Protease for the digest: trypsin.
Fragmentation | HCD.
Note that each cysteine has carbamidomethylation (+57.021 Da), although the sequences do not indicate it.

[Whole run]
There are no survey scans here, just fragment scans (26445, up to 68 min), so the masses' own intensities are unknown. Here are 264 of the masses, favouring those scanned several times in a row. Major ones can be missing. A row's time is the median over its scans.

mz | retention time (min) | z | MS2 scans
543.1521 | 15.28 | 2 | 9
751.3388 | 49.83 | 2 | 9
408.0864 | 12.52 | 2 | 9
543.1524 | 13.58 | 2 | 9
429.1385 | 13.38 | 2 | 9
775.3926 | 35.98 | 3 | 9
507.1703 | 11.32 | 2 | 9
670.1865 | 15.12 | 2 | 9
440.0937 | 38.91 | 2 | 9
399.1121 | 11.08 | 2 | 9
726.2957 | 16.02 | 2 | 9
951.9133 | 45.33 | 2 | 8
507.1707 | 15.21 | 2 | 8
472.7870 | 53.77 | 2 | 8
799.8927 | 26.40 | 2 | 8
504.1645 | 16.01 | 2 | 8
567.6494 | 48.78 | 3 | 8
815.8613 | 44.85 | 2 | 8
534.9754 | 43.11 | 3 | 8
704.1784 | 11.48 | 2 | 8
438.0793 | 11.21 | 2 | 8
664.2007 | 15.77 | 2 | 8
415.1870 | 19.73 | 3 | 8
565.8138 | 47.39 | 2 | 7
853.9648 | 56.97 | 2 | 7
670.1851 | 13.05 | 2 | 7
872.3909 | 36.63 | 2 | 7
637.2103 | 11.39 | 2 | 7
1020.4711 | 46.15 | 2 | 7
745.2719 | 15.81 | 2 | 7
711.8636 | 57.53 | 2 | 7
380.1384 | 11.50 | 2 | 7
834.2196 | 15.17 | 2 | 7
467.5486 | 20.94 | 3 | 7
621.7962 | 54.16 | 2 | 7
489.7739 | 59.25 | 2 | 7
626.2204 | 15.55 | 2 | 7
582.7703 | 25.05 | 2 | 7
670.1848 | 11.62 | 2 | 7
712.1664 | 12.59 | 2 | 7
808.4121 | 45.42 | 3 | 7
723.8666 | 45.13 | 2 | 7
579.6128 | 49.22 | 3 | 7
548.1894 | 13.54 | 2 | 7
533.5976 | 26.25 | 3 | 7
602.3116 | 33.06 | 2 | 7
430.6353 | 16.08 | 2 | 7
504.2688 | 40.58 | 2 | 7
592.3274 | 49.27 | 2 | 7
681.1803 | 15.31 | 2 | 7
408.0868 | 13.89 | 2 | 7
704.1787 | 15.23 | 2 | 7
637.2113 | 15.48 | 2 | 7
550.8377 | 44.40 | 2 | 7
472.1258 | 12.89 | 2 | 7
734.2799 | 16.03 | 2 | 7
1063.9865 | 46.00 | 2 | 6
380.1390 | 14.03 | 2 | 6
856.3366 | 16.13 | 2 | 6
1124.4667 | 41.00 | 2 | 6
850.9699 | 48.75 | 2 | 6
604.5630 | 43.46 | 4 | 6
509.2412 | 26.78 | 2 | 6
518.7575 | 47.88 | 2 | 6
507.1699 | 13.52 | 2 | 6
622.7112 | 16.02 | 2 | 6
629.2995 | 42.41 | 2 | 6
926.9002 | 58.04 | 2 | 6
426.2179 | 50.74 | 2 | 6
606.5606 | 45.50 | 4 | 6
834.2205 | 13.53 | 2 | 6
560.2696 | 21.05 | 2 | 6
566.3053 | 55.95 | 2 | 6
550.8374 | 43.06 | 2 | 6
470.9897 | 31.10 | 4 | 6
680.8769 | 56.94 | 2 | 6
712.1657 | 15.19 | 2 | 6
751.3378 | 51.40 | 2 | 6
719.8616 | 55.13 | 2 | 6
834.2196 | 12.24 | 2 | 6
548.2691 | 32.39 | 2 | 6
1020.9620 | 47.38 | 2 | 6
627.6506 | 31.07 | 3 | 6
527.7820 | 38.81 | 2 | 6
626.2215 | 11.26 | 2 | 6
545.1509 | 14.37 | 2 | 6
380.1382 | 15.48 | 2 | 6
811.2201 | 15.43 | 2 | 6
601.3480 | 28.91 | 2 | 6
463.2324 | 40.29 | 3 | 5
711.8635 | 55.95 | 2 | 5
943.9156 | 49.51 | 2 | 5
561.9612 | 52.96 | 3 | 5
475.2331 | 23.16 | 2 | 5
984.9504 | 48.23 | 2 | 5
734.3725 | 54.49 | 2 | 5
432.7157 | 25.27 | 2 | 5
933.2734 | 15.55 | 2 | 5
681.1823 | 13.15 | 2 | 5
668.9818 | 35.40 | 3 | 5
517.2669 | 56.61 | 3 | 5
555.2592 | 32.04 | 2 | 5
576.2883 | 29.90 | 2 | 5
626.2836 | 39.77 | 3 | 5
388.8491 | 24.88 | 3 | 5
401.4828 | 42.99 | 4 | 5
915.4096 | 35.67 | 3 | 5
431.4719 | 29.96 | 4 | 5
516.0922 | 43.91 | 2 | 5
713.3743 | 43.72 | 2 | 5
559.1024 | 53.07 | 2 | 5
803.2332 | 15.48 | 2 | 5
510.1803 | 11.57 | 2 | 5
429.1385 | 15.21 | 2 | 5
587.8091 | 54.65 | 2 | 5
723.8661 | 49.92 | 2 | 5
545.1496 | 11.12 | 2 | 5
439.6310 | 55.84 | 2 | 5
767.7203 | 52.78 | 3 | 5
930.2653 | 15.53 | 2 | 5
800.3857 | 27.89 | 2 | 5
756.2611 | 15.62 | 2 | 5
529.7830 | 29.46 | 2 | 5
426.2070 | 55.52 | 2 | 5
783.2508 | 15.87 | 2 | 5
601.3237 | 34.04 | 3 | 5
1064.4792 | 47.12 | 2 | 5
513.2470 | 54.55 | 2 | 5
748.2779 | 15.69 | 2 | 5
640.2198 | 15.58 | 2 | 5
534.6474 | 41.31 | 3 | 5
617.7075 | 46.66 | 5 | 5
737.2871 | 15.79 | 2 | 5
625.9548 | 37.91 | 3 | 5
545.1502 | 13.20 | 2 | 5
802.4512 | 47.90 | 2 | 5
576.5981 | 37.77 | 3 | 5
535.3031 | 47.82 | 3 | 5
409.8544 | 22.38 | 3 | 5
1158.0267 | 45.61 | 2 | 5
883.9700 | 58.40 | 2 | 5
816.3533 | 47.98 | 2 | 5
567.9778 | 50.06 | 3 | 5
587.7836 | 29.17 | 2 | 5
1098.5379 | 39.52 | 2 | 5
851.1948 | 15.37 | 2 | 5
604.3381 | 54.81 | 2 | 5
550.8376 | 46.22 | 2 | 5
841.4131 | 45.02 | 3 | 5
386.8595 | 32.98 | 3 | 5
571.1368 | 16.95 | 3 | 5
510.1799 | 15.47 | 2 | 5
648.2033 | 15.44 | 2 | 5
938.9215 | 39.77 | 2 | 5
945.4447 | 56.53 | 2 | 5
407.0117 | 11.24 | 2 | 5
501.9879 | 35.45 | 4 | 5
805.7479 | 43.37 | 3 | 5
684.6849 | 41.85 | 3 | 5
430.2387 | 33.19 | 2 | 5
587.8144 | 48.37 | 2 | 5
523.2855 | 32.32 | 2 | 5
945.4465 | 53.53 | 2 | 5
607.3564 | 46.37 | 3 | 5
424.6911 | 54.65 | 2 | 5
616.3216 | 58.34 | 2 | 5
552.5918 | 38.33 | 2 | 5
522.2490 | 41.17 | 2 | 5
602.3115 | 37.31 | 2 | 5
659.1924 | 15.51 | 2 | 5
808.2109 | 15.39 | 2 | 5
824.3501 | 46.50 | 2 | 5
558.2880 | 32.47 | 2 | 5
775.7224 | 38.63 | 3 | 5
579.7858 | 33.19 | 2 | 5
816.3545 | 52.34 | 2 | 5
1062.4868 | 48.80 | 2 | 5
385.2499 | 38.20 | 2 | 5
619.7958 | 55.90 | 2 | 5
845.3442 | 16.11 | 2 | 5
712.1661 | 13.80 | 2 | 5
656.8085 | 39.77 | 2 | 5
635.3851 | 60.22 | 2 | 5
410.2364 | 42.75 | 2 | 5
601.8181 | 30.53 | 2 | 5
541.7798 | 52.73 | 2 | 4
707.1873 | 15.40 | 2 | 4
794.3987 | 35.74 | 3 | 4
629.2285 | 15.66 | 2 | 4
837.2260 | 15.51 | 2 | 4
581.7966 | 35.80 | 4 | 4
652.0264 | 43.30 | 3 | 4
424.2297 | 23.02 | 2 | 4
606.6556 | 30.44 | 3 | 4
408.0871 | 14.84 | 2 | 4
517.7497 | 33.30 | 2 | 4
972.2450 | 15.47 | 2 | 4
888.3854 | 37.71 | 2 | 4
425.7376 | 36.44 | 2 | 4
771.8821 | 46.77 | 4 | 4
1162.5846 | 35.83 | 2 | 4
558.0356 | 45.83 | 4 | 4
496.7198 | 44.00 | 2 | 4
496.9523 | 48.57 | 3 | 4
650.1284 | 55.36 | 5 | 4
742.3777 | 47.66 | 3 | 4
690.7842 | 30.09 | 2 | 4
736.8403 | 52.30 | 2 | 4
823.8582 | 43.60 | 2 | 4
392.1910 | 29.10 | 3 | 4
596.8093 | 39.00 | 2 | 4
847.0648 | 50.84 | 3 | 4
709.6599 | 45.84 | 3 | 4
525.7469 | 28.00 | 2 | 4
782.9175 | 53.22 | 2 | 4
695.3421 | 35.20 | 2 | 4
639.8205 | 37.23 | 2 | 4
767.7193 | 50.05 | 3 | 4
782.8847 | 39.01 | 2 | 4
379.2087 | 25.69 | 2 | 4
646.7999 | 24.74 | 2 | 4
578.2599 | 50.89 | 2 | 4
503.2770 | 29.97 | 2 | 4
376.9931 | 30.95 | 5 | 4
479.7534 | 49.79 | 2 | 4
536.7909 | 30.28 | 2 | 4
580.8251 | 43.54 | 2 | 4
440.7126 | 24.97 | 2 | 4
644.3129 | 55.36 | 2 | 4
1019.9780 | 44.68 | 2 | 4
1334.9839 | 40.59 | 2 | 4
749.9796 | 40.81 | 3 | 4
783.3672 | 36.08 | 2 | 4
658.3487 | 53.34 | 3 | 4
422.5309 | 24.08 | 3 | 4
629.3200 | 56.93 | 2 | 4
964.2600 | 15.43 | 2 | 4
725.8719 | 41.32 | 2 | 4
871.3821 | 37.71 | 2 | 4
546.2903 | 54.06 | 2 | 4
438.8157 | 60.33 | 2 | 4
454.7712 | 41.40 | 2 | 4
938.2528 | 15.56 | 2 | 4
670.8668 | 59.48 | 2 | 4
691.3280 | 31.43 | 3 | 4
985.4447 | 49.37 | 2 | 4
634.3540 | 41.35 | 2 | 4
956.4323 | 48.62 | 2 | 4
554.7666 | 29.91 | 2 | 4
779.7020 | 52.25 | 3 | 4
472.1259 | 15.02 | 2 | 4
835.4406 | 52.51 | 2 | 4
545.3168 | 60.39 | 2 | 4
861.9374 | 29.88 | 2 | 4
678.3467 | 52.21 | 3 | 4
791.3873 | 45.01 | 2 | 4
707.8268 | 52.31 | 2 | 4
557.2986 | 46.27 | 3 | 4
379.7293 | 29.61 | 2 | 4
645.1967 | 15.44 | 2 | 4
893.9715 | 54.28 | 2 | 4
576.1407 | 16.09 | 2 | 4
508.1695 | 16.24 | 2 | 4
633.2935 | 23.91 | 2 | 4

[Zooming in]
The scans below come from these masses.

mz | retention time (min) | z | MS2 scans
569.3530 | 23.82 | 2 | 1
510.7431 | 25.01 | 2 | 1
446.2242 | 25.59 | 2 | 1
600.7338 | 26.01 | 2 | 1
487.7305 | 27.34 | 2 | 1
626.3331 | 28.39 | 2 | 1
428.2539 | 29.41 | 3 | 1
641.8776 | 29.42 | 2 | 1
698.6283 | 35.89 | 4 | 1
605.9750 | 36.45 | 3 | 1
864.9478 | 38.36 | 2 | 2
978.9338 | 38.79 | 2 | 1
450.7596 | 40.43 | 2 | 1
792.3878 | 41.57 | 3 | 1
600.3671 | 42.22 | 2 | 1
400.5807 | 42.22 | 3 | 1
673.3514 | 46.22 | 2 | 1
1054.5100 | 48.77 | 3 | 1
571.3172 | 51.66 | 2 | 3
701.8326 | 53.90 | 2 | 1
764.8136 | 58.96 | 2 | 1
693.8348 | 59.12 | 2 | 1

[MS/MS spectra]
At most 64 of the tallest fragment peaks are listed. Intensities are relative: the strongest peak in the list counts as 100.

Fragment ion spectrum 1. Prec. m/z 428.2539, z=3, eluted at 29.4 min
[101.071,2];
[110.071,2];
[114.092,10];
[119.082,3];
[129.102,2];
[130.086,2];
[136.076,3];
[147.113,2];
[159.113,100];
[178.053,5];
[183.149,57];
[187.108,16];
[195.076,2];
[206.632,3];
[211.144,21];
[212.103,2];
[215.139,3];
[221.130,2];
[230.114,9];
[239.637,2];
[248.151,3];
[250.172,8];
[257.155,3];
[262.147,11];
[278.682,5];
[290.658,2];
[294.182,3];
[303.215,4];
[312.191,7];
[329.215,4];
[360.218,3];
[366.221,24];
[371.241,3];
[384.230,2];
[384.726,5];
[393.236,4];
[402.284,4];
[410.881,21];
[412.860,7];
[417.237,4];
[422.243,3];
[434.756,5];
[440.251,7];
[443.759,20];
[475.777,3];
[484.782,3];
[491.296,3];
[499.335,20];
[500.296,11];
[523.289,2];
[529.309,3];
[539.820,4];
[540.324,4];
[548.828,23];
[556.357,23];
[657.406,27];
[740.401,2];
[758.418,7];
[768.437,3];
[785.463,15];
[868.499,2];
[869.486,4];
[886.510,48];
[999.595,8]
Interpreted peaks: 147.113 = y1 +K | 303.215 = y2 +R | 402.284 = y3 +V | 499.335 = y4 +P | 250.172 = y4++ | 556.357 = y5 +G | 278.682 = y5++ | 657.406 = y6 +T | 785.463 = y7 +Q | 393.236 = y7++ | 886.510 = y8 +T | 443.759 = y8++ | 999.595 = y9 +I | 500.296 = y9++ | 548.828 = y10++ +P | 366.221 = y10+++ | 187.108 = b2 +SV | 129.102 = y1-H2O | 130.086 = y1-NH3 | 768.437 = y7-NH3 | 384.230 = y7-H2O++ | 384.726 = y7-NH3++ | 868.499 = y8-H2O | 869.486 = y8-NH3 | 434.756 = y8-H2O++ | 491.296 = y9-H2O++ | 539.820 = y10-H2O++ | 159.113 = a2 | 183.149 = int(PI-CO) | 211.144 = int(PI) | 212.103 = int(TQ-H2O) | 215.139 = int(IT) | 230.114 = int(TQ) | 294.182 = int(PIT-H2O) | 312.191 = int(PIT) | 440.251 = int(PITQ) | 101.071 = Q immonium | 540.324 = y10-H2O++ M+1
Rank 1: SVPITQTGPVRK
Conf.: firm
Other possibilities: none found

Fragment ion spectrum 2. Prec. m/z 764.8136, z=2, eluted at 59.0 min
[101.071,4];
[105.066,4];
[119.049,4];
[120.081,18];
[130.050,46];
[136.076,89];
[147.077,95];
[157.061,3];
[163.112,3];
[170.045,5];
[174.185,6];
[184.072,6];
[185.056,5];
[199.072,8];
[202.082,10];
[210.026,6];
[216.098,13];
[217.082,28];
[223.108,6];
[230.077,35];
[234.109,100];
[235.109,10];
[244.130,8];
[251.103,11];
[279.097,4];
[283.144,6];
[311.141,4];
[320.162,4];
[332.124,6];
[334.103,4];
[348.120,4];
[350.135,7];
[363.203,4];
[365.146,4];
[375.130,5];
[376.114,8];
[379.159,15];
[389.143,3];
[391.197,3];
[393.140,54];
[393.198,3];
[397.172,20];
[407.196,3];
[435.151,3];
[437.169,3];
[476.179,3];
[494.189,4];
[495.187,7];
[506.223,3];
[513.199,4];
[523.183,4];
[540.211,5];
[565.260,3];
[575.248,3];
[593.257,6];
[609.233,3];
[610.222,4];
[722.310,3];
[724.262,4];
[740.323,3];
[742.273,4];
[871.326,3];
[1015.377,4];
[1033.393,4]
Interpreted peaks: 147.077 = y1 +Q | 234.109 = y2 +S | 397.172 = y3 +Y | 230.077 = b2 +ND | 393.140 = b3 +Y | 540.211 = b4 +F | 742.273 = b6 +SD | 1033.393 = b9 +FSG | 130.050 = y1-NH3 | 216.098 = y2-H2O | 217.082 = y2-NH3 | 379.159 = y3-H2O | 375.130 = b3-H2O | 376.114 = b3-NH3 | 523.183 = b4-NH3 | 609.233 = b5-H2O | 724.262 = b6-H2O | 871.326 = b7-H2O | 1015.377 = b9-H2O | 202.082 = a2 | 365.146 = a3 | 223.108 = int(YS-CO) | 235.109 = int(FS) | 244.130 = int(SGV) | 251.103 = int(YS) | 279.097 = int(DY) | 283.144 = int(YF-CO) | 311.141 = int(YF) | 320.162 = int(GVY) | 332.124 = int(FSD-H2O) | 350.135 = int(FSD) | 391.197 = int(FSGV) | 407.196 = int(SGVY) | 437.169 = int(SDFS) | 513.199 = int(DYFS) | 101.071 = Q immonium | 120.081 = F immonium | 136.076 = Y immonium
Rank 1: NDYFSDFSGVYSQ
Conf.: firm
Other possibilities: none found

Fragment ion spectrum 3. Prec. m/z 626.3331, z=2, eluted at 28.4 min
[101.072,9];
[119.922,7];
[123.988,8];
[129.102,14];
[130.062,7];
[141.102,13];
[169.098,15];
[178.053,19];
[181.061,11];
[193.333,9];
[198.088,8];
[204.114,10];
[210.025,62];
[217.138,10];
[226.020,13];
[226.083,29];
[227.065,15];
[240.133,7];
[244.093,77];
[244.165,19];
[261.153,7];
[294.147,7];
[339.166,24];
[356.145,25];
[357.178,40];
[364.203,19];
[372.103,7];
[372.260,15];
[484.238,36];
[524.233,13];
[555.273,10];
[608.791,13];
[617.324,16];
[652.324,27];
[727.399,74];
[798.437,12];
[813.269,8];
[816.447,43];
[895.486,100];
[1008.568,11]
Interpreted peaks: 244.165 = y2 +PK | 372.260 = y3 +K | 727.399 = y6 +PEE | 364.203 = y6++ | 798.437 = y7 +A | 895.486 = y8 +P | 1008.568 = y9 +L | 244.093 = b2 +QD | 357.178 = b3 +L | 129.102 = y1-H2O | 226.083 = b2-H2O | 227.065 = b2-NH3 | 339.166 = b3-H2O | 101.072 = a1 | 617.324 = precursor-H2O++ | 141.102 = int(PA-CO) | 169.098 = int(PA) | 356.145 = int(PEE) | 484.238 = int(PEEK) | 524.233 = int(PAPEE)
Rank 1: QDLPAPEEKPK
Conf.: firm
Other possibilities: none found

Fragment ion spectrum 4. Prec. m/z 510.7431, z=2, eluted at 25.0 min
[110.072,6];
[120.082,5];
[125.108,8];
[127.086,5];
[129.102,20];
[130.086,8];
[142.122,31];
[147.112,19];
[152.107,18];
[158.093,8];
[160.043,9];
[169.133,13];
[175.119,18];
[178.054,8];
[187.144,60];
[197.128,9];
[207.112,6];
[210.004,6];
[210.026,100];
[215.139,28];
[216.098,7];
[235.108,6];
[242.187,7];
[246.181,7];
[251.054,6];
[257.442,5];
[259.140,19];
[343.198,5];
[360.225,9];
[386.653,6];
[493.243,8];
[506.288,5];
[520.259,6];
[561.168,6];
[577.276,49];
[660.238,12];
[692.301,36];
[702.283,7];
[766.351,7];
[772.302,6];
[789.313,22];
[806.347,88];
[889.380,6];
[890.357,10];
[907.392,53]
Interpreted peaks: 147.112 = y1 +K | 246.181 = y2 +V | 360.225 = y3 +N | 520.259 = y4 +C | 577.276 = y5 +G | 692.301 = y6 +D | 806.347 = y7 +N | 907.392 = y8 +T | 215.139 = b2 +LT | 129.102 = y1-H2O | 130.086 = y1-NH3 | 343.198 = y3-NH3 | 789.313 = y7-NH3 | 889.380 = y8-H2O | 890.357 = y8-NH3 | 197.128 = b2-H2O | 187.144 = a2 | 216.098 = int(TN)
Rank 1: LTNDGCNVK
Conf.: firm
Other possibilities: none found

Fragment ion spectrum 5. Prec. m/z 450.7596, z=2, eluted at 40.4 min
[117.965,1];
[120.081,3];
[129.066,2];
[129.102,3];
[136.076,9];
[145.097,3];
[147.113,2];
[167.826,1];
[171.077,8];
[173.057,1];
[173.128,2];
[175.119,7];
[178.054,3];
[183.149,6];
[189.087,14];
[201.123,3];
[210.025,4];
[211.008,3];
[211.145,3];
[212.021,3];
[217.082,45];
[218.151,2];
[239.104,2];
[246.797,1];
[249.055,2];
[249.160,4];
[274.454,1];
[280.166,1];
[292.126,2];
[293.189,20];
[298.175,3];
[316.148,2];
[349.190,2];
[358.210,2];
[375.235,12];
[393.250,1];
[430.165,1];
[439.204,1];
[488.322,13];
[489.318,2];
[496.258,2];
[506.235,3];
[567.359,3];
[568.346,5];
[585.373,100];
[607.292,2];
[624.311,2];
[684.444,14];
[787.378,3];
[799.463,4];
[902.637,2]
Interpreted peaks: 175.119 = y1 +R | 375.235 = y3 +SI | 488.322 = y4 +L | 585.373 = y5 +P | 293.189 = y5++ | 684.444 = y6 +V | 799.463 = y7 +D | 217.082 = b2 +TD | 316.148 = b3 +V | 358.210 = y3-NH3 | 567.359 = y5-H2O | 568.346 = y5-NH3 | 189.087 = a2 | 173.128 = int(LS-CO) | 183.149 = int(PL-CO) | 201.123 = int(LS) | 211.145 = int(PL) | 280.166 = int(PLS-H2O) | 298.175 = int(PLS)
Rank 1: TDVPLSIR
Conf.: firm
Other possibilities: none found

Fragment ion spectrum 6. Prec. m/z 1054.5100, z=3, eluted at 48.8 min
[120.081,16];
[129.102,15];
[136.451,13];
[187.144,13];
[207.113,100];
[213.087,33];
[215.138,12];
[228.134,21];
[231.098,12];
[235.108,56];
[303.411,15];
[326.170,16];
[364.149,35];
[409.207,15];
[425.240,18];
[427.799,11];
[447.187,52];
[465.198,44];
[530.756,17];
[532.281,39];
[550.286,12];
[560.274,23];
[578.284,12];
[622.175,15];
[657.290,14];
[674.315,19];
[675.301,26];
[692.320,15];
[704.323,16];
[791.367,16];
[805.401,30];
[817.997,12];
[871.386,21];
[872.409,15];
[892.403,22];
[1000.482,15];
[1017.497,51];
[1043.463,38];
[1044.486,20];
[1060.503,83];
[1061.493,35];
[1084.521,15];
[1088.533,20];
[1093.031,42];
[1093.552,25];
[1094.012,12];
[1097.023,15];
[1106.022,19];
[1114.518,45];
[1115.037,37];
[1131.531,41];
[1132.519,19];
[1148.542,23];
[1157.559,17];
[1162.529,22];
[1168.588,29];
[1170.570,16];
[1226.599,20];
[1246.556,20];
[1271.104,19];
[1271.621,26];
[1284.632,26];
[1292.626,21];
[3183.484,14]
Interpreted peaks: 532.281 = y4 | 704.323 = y6 +GD | 791.367 = y7 +S | 892.403 = y8 +T | 1060.503 = y10 +PA | 530.756 = y10++ | 1131.531 = y11 +A | 1246.556 = y12 +D | 1292.626 = y24++ | 235.108 = b2 +SF | 364.149 = b3 +E | 465.198 = b4 +T | 578.284 = b5 +L | 692.320 = b6 +N | 805.401 = b7 +I | 129.102 = y1-H2O | 1043.463 = y10-NH3 | 1114.518 = y11-NH3 | 1106.022 = y21-NH3++ | 1170.570 = y22-NH3++ | 1226.599 = y23-H2O++ | 447.187 = b4-H2O | 560.274 = b5-H2O | 674.315 = b6-H2O | 675.301 = b6-NH3 | 207.113 = a2 | 550.286 = a5 | 187.144 = int(TL-CO) | 213.087 = int(PD) | 215.138 = int(TL) | 228.134 = int(LN) | 231.098 = int(ET) | 326.170 = int(PDI) | 425.240 = int(PDIV) | 120.081 = F immonium
Rank 1: SFETLNIEPDIVKTEQADAPATSGDNNR[Deamidated]K
Conf.: good
Other possibilities: none found

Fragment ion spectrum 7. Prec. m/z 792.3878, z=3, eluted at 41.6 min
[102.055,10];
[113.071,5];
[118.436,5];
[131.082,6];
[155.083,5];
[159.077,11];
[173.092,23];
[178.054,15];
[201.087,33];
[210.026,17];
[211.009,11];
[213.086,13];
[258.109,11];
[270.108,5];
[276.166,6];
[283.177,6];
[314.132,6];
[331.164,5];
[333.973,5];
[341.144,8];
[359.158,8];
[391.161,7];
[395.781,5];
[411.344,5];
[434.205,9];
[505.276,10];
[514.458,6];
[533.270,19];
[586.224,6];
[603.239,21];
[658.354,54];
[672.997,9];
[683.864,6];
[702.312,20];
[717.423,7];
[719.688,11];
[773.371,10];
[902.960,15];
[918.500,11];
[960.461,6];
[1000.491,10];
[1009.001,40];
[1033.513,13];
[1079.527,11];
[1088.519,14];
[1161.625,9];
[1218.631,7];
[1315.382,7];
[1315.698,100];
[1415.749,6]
Interpreted peaks: 276.166 = y2 +TR | 717.423 = y6 | 918.500 = y8 +SN | 1033.513 = y9 +D | 1161.625 = y10 +K | 1218.631 = y11 +G | 1315.698 = y12 +P | 658.354 = y12++ | 902.960 = y16++ | 960.461 = y17++ +D | 1009.001 = y18++ +P | 201.087 = b2 +AE | 258.109 = b3 +G | 359.158 = b4 +T | 1000.491 = y18-NH3++ | 1079.527 = y20-NH3++ | 341.144 = b4-H2O | 173.092 = a2 | 131.082 = int(GT-CO) | 155.083 = int(PG) | 159.077 = int(GT) | 213.086 = int(PD) | 283.177 = int(PGK) | 314.132 = int(TPD) | 391.161 = int(FNE) | 603.239 = int(PDFNE) | 702.312 = int(PDFNEV) | 102.055 = E immonium
Rank 1: AEGTPDFNEVPGKDSNQSILTR
Conf.: firm
Other possibilities: none found

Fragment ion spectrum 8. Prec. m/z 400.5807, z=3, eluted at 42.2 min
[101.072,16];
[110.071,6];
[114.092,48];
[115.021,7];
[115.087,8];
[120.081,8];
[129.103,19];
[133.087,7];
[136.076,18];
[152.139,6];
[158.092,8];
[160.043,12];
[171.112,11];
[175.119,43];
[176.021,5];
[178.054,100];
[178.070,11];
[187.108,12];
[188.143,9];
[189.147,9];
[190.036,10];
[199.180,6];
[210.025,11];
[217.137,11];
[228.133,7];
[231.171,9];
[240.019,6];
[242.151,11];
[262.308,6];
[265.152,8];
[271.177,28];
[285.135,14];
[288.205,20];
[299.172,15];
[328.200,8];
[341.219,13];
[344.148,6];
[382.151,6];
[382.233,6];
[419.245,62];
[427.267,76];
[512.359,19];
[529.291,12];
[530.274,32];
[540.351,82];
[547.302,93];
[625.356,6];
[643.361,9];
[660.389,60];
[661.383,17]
Interpreted peaks: 175.119 = y1 +R | 288.205 = y2 +I | 419.245 = y3 +M | 547.302 = y4 +Q | 660.389 = y5 +L | 271.177 = b3 +KAA | 328.200 = b4 +G | 427.267 = b5 +V | 540.351 = b6 +I | 158.092 = y1-NH3 | 529.291 = y4-H2O | 530.274 = y4-NH3 | 643.361 = y5-NH3 | 512.359 = a6 | 228.133 = int(AGV) | 242.151 = int(LQ) | 299.172 = int(AAGV) | 341.219 = int(AGVI) | 101.072 = Q immonium
Rank 1: KAAGVILQMIR
Conf.: firm
Other possibilities: none found

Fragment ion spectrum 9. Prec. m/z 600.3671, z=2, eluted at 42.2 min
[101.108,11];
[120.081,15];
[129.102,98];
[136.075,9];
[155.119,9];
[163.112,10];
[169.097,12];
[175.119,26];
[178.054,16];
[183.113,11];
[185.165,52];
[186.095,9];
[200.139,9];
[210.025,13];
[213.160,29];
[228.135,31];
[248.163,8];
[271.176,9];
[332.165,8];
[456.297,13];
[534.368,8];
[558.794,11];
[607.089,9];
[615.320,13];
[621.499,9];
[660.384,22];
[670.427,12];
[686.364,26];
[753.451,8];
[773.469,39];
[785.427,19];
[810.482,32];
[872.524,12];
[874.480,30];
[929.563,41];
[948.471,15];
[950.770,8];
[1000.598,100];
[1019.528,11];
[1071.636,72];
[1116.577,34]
Same neutral mass as scan 8, in a different charge state and at about the same time. Shared peaks include that scan's b3, y1 and y5.
Interpreted peaks: 175.119 = y1 +R | 660.384 = y5 | 773.469 = y6 +I | 929.563 = y8 +GV | 1000.598 = y9 +A | 1071.636 = y10 +A | 200.139 = b2 +KA | 271.176 = b3 +A | 183.113 = b2-NH3 | 101.108 = a1 | 228.135 = int(AGV)
Rank 1: KAAGVILQMIR
Conf.: firm
Other possibilities: none found
Probable co-eluting peptide: LVLVDGSPAYVATHTTR [z=3] - 213.160 = b2 | 615.320 = y5 | 785.427 = y7 | 1019.528 = y9 | 1116.577 = y10

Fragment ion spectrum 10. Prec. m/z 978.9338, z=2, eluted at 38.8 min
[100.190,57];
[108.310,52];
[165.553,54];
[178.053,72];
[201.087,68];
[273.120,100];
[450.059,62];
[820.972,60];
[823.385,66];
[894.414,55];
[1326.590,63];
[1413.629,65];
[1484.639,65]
Interpreted peaks: 823.385 = y7 | 894.414 = y8 +A | 1326.590 = y12 | 1413.629 = y13 +S | 201.087 = b2 +AE | 273.120 = int(SGQ)
Rank 1: AESGQASGNNFASLEEAM[Oxidation]K
Conf.: good
Other possibilities: none found

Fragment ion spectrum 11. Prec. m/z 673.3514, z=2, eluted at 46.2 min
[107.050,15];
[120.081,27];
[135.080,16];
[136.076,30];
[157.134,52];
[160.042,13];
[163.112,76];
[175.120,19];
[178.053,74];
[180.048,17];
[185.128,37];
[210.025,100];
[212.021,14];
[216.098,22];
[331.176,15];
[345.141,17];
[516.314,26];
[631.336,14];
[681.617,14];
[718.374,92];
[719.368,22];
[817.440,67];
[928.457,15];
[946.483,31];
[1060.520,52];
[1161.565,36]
Interpreted peaks: 175.120 = y1 +R | 516.314 = y4 +LVE | 631.336 = y5 +D | 718.374 = y6 +S | 817.440 = y7 +V | 946.483 = y8 +E | 1060.520 = y9 +N | 1161.565 = y10 +T | 185.128 = b2 +AL | 928.457 = y8-H2O | 157.134 = a2 | 216.098 = int(TN) | 345.141 = int(TNE)
Rank 1: ALTNEVSDLVER
Conf.: firm
Other possibilities: none found

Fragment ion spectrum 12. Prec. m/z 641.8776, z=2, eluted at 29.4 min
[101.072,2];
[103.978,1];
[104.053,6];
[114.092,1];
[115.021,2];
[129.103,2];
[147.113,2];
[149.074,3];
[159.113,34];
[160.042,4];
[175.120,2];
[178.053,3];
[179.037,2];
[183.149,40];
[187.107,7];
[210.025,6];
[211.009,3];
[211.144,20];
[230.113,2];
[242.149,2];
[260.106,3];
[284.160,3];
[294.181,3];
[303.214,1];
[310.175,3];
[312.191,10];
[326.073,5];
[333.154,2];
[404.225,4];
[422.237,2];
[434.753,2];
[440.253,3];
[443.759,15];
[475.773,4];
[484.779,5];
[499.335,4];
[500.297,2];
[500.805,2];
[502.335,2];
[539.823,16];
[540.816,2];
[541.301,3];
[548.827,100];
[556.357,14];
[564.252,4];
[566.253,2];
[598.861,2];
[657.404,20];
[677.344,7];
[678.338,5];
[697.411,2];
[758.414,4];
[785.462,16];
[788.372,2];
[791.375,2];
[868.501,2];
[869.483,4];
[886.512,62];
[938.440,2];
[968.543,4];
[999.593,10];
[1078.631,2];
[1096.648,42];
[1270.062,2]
The same neutral mass as scan 1, at another charge and at about the same time. The peaks in common include that scan's y5, y6, y7, y8, y8++, y9, y9++ and y10++.
Interpreted peaks: 147.113 = y1 +K | 303.214 = y2 +R | 499.335 = y4 +PV | 556.357 = y5 +G | 657.404 = y6 +T | 785.462 = y7 +Q | 886.512 = y8 +T | 443.759 = y8++ | 999.593 = y9 +I | 500.297 = y9++ | 1096.648 = y10 +P | 548.827 = y10++ | 187.107 = b2 +SV | 284.160 = b3 +P | 129.103 = y1-H2O | 868.501 = y8-H2O | 869.483 = y8-NH3 | 434.753 = y8-H2O++ | 1078.631 = y10-H2O | 539.823 = y10-H2O++ | 159.113 = a2 | 183.149 = int(PI-CO) | 211.144 = int(PI) | 230.113 = int(TQ) | 294.181 = int(PIT-H2O) | 312.191 = int(PIT) | 440.253 = int(PITQ) | 541.301 = int(PITQT) | 101.072 = Q immonium
Rank 1: SVPITQTGPVRK
Conf.: firm
Other possibilities: none found

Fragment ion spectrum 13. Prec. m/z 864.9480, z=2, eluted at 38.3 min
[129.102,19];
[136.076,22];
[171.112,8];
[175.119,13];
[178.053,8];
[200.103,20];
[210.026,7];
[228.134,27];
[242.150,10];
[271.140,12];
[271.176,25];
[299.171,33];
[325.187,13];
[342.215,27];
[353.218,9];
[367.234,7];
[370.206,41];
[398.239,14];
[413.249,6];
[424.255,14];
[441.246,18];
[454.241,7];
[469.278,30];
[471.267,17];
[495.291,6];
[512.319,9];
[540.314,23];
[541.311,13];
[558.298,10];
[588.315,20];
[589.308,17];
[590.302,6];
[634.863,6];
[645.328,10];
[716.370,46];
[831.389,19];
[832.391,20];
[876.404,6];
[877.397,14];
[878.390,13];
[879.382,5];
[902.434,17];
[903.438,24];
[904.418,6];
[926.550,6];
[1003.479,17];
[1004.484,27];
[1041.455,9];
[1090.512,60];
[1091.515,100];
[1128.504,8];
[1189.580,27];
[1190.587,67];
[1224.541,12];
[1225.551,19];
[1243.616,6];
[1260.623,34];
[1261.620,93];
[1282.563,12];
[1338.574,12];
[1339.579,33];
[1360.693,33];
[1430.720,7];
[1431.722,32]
Interpreted peaks: 175.119 = y1 +R | 471.267 = y5 | 558.298 = y6 +S | 645.328 = y7 +S | 716.370 = y8 +A | 831.389 = y9 +D | 902.434 = y10 +A | 1003.479 = y11 +T | 1090.512 = y12 +S | 1189.580 = y13 +V | 1260.623 = y14 +A | 1430.720 = y16 +AV | 200.103 = b3 +AAG | 299.171 = b4 +V | 370.206 = b5 +A | 469.278 = b6 +V | 540.314 = b7 +A | 454.241 = y5-NH3 | 271.176 = a4 | 342.215 = a5 | 512.319 = a7 | 228.134 = int(AGV) | 242.150 = int(AVA) | 832.391 = y9 M+1
Rank 1: AAGVAVAVSTADASSPAGAR
Conf.: firm
Other possibilities: none found

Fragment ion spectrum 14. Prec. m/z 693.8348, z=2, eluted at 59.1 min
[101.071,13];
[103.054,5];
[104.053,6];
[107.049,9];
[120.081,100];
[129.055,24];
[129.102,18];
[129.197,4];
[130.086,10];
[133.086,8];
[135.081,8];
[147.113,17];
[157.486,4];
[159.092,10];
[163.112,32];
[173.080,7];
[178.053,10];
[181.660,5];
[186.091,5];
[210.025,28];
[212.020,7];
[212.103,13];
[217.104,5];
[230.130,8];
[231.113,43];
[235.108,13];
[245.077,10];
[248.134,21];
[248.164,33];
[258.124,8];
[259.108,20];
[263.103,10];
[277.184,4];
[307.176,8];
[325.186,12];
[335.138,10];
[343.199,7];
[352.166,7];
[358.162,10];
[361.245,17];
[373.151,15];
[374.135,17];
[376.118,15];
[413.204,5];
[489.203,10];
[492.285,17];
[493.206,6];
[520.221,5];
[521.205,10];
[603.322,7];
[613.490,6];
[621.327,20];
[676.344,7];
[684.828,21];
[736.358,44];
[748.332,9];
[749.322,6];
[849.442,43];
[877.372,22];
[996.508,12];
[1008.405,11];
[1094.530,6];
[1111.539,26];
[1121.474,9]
Interpreted peaks: 147.113 = y1 +K | 248.164 = y2 +T | 361.245 = y3 +L | 492.285 = y4 +M | 621.327 = y5 +E | 736.358 = y6 +D | 849.442 = y7 +L | 996.508 = y8 +F | 1111.539 = y9 +D | 129.102 = y1-H2O | 130.086 = y1-NH3 | 603.322 = y5-H2O | 258.124 = b2-H2O | 259.108 = b2-NH3 | 373.151 = b3-H2O | 374.135 = b3-NH3 | 520.221 = b4-H2O | 521.205 = b4-NH3 | 748.332 = b6-H2O | 749.322 = b6-NH3 | 877.372 = b7-H2O | 1008.405 = b8-H2O | 101.071 = a1 | 684.828 = precursor-H2O++ | 235.108 = int(FD-CO) | 245.077 = int(DE) | 263.103 = int(FD) | 358.162 = int(LDE) | 376.118 = int(DEM) | 489.203 = int(LDEM) | 104.053 = M immonium | 120.081 = F immonium
Rank 1: QFDFLDEMLTK
Conf.: firm
Other possibilities: none found

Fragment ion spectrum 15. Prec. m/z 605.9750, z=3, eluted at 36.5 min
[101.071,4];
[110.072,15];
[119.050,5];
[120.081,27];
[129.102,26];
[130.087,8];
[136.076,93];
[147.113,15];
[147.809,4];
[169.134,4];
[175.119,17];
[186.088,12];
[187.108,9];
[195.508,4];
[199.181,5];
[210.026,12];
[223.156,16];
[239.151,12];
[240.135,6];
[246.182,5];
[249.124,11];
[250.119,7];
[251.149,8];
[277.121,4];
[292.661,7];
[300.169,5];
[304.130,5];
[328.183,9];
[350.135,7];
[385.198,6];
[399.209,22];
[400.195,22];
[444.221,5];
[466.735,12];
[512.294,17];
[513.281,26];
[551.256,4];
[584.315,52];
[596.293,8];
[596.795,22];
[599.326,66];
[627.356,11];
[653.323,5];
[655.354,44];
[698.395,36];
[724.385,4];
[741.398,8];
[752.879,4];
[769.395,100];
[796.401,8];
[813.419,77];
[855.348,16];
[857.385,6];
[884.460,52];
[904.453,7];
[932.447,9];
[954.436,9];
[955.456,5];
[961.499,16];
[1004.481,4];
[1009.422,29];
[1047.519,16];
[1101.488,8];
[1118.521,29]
Interpreted peaks: 175.119 = y1 +R | 399.209 = y3 +SH | 512.294 = y4 +L | 599.326 = y5 +S | 300.169 = y5++ | 698.395 = y6 +V | 813.419 = y7 +D | 884.460 = y8 +A | 1047.519 = y9 +Y | 400.195 = b4 | 513.281 = b5 +I | 584.315 = b6 +A | 292.661 = b6++ | 655.354 = b7 +A | 328.183 = b7++ | 769.395 = b8 +N | 385.198 = b8++ | 932.447 = b9 +Y | 466.735 = b9++ | 1118.521 = b11 +AD | 752.879 = b15++ | 796.401 = y7-NH3 | 1101.488 = b11-NH3 | 551.256 = b11-NH3++ | 627.356 = a7 | 741.398 = a8 | 186.088 = int(AN) | 187.108 = int(VS) | 350.135 = int(YAD) | 110.072 = H immonium | 136.076 = Y immonium
Rank 1: RAGDIAANYADVSLSHR
Conf.: firm
Other possibilities: none found

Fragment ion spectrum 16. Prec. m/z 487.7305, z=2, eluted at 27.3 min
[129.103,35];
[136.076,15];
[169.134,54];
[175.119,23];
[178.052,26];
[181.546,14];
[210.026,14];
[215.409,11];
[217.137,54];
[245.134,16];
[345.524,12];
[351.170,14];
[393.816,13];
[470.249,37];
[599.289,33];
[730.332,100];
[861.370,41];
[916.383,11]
Interpreted peaks: 175.119 = y1 +R | 470.249 = y4 +TGH | 599.289 = y5 +E | 730.332 = y6 +M | 861.370 = y7 +M | 245.134 = b2 +IM | 217.137 = a2
Rank 1: IMMETGHR
Conf.: firm
Other possibilities: none found

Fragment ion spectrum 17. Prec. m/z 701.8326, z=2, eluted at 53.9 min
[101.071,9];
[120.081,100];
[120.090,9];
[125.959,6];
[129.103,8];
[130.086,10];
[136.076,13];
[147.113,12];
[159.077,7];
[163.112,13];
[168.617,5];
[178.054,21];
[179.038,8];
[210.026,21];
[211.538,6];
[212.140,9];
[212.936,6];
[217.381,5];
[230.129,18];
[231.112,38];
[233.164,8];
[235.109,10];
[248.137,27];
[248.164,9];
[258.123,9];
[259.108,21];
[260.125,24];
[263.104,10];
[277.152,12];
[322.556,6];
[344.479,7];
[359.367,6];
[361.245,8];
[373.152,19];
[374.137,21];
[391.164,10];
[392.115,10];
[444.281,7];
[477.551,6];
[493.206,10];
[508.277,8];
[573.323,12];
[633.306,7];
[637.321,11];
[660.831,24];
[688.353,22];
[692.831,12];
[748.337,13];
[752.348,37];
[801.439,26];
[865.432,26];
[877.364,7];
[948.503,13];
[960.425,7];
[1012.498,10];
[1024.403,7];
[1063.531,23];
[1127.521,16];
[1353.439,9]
Relative to scan 14, the neutral mass is about 16.00 Da heavier. The peaks in common include that scan's y1, y2 and y3. Moved by the same mass: scan 14's y4 to 508.277, y5 to 637.321, y6 to 752.348, y7 to 865.432, y8 to 1012.498.
Interpreted peaks: 147.113 = y1 +K | 248.164 = y2 +T | 361.245 = y3 +L | 508.277 = y4 +M[Oxidation] | 637.321 = y5 +E | 752.348 = y6 +D | 865.432 = y7 +L | 1012.498 = y8 +F | 1127.521 = y9 +D | 391.164 = b3 +QFD | 129.103 = y1-H2O | 130.086 = y1-NH3 | 444.281 = y4-CH4SO | 573.323 = y5-CH4SO | 688.353 = y6-CH4SO | 801.439 = y7-CH4SO | 948.503 = y8-CH4SO | 1063.531 = y9-CH4SO | 258.123 = b2-H2O | 259.108 = b2-NH3 | 373.152 = b3-H2O | 374.137 = b3-NH3 | 633.306 = b5-H2O | 748.337 = b6-H2O | 877.364 = b7-H2O | 1024.403 = b8-H2O | 101.071 = a1 | 248.137 = a2 | 692.831 = precursor-H2O++ | 235.109 = int(FD-CO) | 263.104 = int(FD) | 392.115 = int(DEM[Oxidation]) | 120.081 = F immonium
Rank 1: QFDFLDEM[Oxidation]LTK
Conf.: firm
Other possibilities: none found

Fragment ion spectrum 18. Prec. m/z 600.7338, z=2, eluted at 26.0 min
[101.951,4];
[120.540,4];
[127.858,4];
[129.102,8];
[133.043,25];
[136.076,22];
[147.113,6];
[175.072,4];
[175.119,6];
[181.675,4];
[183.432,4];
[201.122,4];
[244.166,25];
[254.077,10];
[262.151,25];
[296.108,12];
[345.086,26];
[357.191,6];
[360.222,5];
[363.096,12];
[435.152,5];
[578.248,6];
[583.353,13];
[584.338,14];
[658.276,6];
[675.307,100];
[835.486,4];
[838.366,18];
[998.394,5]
Interpreted peaks: 175.119 = y1 +R | 262.151 = y2 +S | 578.248 = y5 +SND | 675.307 = y6 +P | 838.366 = y7 +Y | 998.394 = y8 +C | 363.096 = b3 +DSC | 658.276 = y6-NH3 | 345.086 = b3-H2O | 175.072 = a2 | 133.043 = C(cam) immonium | 136.076 = Y immonium
Rank 1: DSCYPSNDSR
Conf.: firm
Other possibilities: none found

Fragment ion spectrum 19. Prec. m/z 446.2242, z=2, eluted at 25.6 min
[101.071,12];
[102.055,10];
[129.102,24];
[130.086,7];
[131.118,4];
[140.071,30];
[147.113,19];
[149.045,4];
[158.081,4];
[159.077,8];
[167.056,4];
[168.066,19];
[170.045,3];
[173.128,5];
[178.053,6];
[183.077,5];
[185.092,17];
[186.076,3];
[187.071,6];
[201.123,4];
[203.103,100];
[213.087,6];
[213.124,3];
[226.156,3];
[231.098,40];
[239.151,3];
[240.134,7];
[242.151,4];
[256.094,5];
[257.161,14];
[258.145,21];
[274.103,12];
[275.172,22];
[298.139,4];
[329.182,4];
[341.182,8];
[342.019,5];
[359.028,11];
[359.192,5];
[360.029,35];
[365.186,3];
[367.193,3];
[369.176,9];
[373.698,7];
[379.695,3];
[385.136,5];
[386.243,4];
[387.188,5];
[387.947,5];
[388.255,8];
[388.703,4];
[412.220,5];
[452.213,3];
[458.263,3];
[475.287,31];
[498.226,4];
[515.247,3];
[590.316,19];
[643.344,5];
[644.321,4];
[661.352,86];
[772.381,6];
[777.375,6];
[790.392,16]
Interpreted peaks: 147.113 = y1 +K | 275.172 = y2 +Q | 388.255 = y3 +L | 475.287 = y4 +S | 590.316 = y5 +D | 661.352 = y6 +A | 790.392 = y7 +E | 231.098 = b2 +TE | 129.102 = y1-H2O | 130.086 = y1-NH3 | 257.161 = y2-H2O | 258.145 = y2-NH3 | 458.263 = y4-NH3 | 643.344 = y6-H2O | 644.321 = y6-NH3 | 772.381 = y7-H2O | 387.188 = y7-NH3++ | 213.087 = b2-H2O | 203.103 = a2 | 159.077 = int(AD-CO) | 173.128 = int(SL-CO) | 187.071 = int(AD) | 201.123 = int(SL) | 242.151 = int(LQ) | 256.094 = int(ADS-H2O) | 274.103 = int(ADS) | 329.182 = int(SLQ) | 101.071 = Q immonium | 102.055 = E immonium
Rank 1: TEADSLQK
Conf.: firm
Other possibilities: none found

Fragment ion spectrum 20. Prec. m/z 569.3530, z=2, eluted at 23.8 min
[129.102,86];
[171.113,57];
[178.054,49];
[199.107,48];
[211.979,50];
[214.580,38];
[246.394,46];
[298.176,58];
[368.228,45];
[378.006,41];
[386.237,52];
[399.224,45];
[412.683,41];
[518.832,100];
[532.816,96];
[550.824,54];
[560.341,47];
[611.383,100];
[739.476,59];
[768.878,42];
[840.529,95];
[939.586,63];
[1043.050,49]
Interpreted peaks: 386.237 = y4 | 611.383 = y6 +PK | 739.476 = y7 +K | 840.529 = y8 +T | 939.586 = y9 +V | 518.832 = y10++ +P | 199.107 = b2 +TP | 298.176 = b3 +V | 399.224 = b4 +T | 129.102 = y1-H2O | 368.228 = b7-NH3++ | 171.113 = a2 | 560.341 = precursor-H2O++
Rank 1: TPVTKPKPAAK
Conf.: firm
Other possibilities: none found

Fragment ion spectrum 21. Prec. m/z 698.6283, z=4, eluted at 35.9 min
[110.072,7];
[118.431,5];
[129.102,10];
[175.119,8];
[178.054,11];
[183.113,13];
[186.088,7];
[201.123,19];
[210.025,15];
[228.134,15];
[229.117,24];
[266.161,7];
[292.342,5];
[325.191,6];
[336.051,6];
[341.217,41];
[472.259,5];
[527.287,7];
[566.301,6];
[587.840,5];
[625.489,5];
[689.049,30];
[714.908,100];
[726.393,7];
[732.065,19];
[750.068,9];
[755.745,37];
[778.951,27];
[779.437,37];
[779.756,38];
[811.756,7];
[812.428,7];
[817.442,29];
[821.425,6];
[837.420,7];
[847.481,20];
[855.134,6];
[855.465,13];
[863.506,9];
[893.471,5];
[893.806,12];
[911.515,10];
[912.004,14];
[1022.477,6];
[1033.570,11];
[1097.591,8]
Interpreted peaks: 175.119 = y1 +R | 863.506 = y9 | 714.908 = y15++ | 778.951 = y16++ +K | 847.481 = y17++ +H | 911.515 = y18++ +Q | 689.049 = y21+++ +SGV | 1097.591 = y22++ +E | 732.065 = y22+++ | 755.745 = y23+++ +A | 779.437 = y24+++ +A | 817.442 = y25+++ +N | 855.134 = y26+++ +L | 893.471 = y27+++ +D | 229.117 = b2 +LD | 527.287 = b5 +LNA | 201.123 = a2 | 186.088 = int(NA) | 228.134 = int(LN) | 266.161 = int(HK) | 566.301 = int(PASPGR) | 110.072 = H immonium | 855.465 = y26+++ M+1 | 893.806 = y27+++ M+1
Rank 1: LDLNAAESGVQHKPASPGRPLAAPPAAR
Conf.: good
Other possibilities: none found

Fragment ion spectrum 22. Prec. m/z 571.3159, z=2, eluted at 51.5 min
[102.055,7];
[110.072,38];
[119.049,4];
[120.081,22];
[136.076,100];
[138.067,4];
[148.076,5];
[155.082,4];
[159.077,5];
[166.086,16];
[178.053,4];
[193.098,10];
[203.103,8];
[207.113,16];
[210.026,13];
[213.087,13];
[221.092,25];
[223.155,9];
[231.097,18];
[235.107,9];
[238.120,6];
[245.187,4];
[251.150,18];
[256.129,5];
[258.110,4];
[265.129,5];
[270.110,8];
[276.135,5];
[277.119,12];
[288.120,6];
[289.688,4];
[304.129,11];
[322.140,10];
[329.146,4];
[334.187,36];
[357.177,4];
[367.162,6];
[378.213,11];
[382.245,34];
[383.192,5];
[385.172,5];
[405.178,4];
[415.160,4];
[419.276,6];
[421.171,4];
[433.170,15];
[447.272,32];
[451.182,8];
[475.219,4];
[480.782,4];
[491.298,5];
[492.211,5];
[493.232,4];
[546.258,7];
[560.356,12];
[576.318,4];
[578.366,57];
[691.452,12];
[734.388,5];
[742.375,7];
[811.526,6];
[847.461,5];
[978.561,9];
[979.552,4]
Interpreted peaks: 245.187 = y2 +IL | 382.245 = y3 +H | 578.366 = y5 +PV | 289.688 = y5++ | 691.452 = y6 +I | 978.561 = y9 +GTE | 221.092 = b2 +YG | 322.140 = b3 +T | 451.182 = b4 +E | 480.782 = y9-H2O++ | 304.129 = b3-H2O | 433.170 = b4-H2O | 546.258 = b5-H2O | 742.375 = b7-H2O | 193.098 = a2 | 159.077 = int(GT) | 203.103 = int(TE-CO) | 213.087 = int(TE-H2O) | 223.155 = int(HI-CO) | 231.097 = int(TE) | 251.150 = int(HI) | 270.110 = int(GTE-H2O) | 288.120 = int(GTE) | 334.187 = int(PVH) | 447.272 = int(IPVH) | 102.055 = E immonium | 110.072 = H immonium | 136.076 = Y immonium
Rank 1: YGTEIPVHIL
Conf.: firm
Other possibilities: none found

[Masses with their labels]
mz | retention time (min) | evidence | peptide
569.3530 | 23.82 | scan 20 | TPVTKPKPAAK
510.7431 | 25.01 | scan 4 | LTNDGCNVK
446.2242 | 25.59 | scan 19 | TEADSLQK
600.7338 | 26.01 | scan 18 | DSCYPSNDSR
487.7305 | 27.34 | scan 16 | IMMETGHR
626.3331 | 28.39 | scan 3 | QDLPAPEEKPK
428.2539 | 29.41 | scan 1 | SVPITQTGPVRK
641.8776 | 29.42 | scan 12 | SVPITQTGPVRK
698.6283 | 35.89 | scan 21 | LDLNAAESGVQHKPASPGRPLAAPPAAR
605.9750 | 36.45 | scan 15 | RAGDIAANYADVSLSHR
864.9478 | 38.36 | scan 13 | AAGVAVAVSTADASSPAGAR
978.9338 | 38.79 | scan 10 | AESGQASGNNFASLEEAM[Oxidation]K
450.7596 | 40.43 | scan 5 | TDVPLSIR
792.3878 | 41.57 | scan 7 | AEGTPDFNEVPGKDSNQSILTR
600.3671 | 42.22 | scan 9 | KAAGVILQMIR
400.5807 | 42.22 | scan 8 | KAAGVILQMIR
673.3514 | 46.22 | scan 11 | ALTNEVSDLVER
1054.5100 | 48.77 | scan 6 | SFETLNIEPDIVKTEQADAPATSGDNNR[Deamidated]K
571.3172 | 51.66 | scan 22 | YGTEIPVHIL
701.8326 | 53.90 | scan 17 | QFDFLDEM[Oxidation]LTK
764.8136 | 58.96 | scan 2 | NDYFSDFSGVYSQ
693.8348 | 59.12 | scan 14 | QFDFLDEMLTK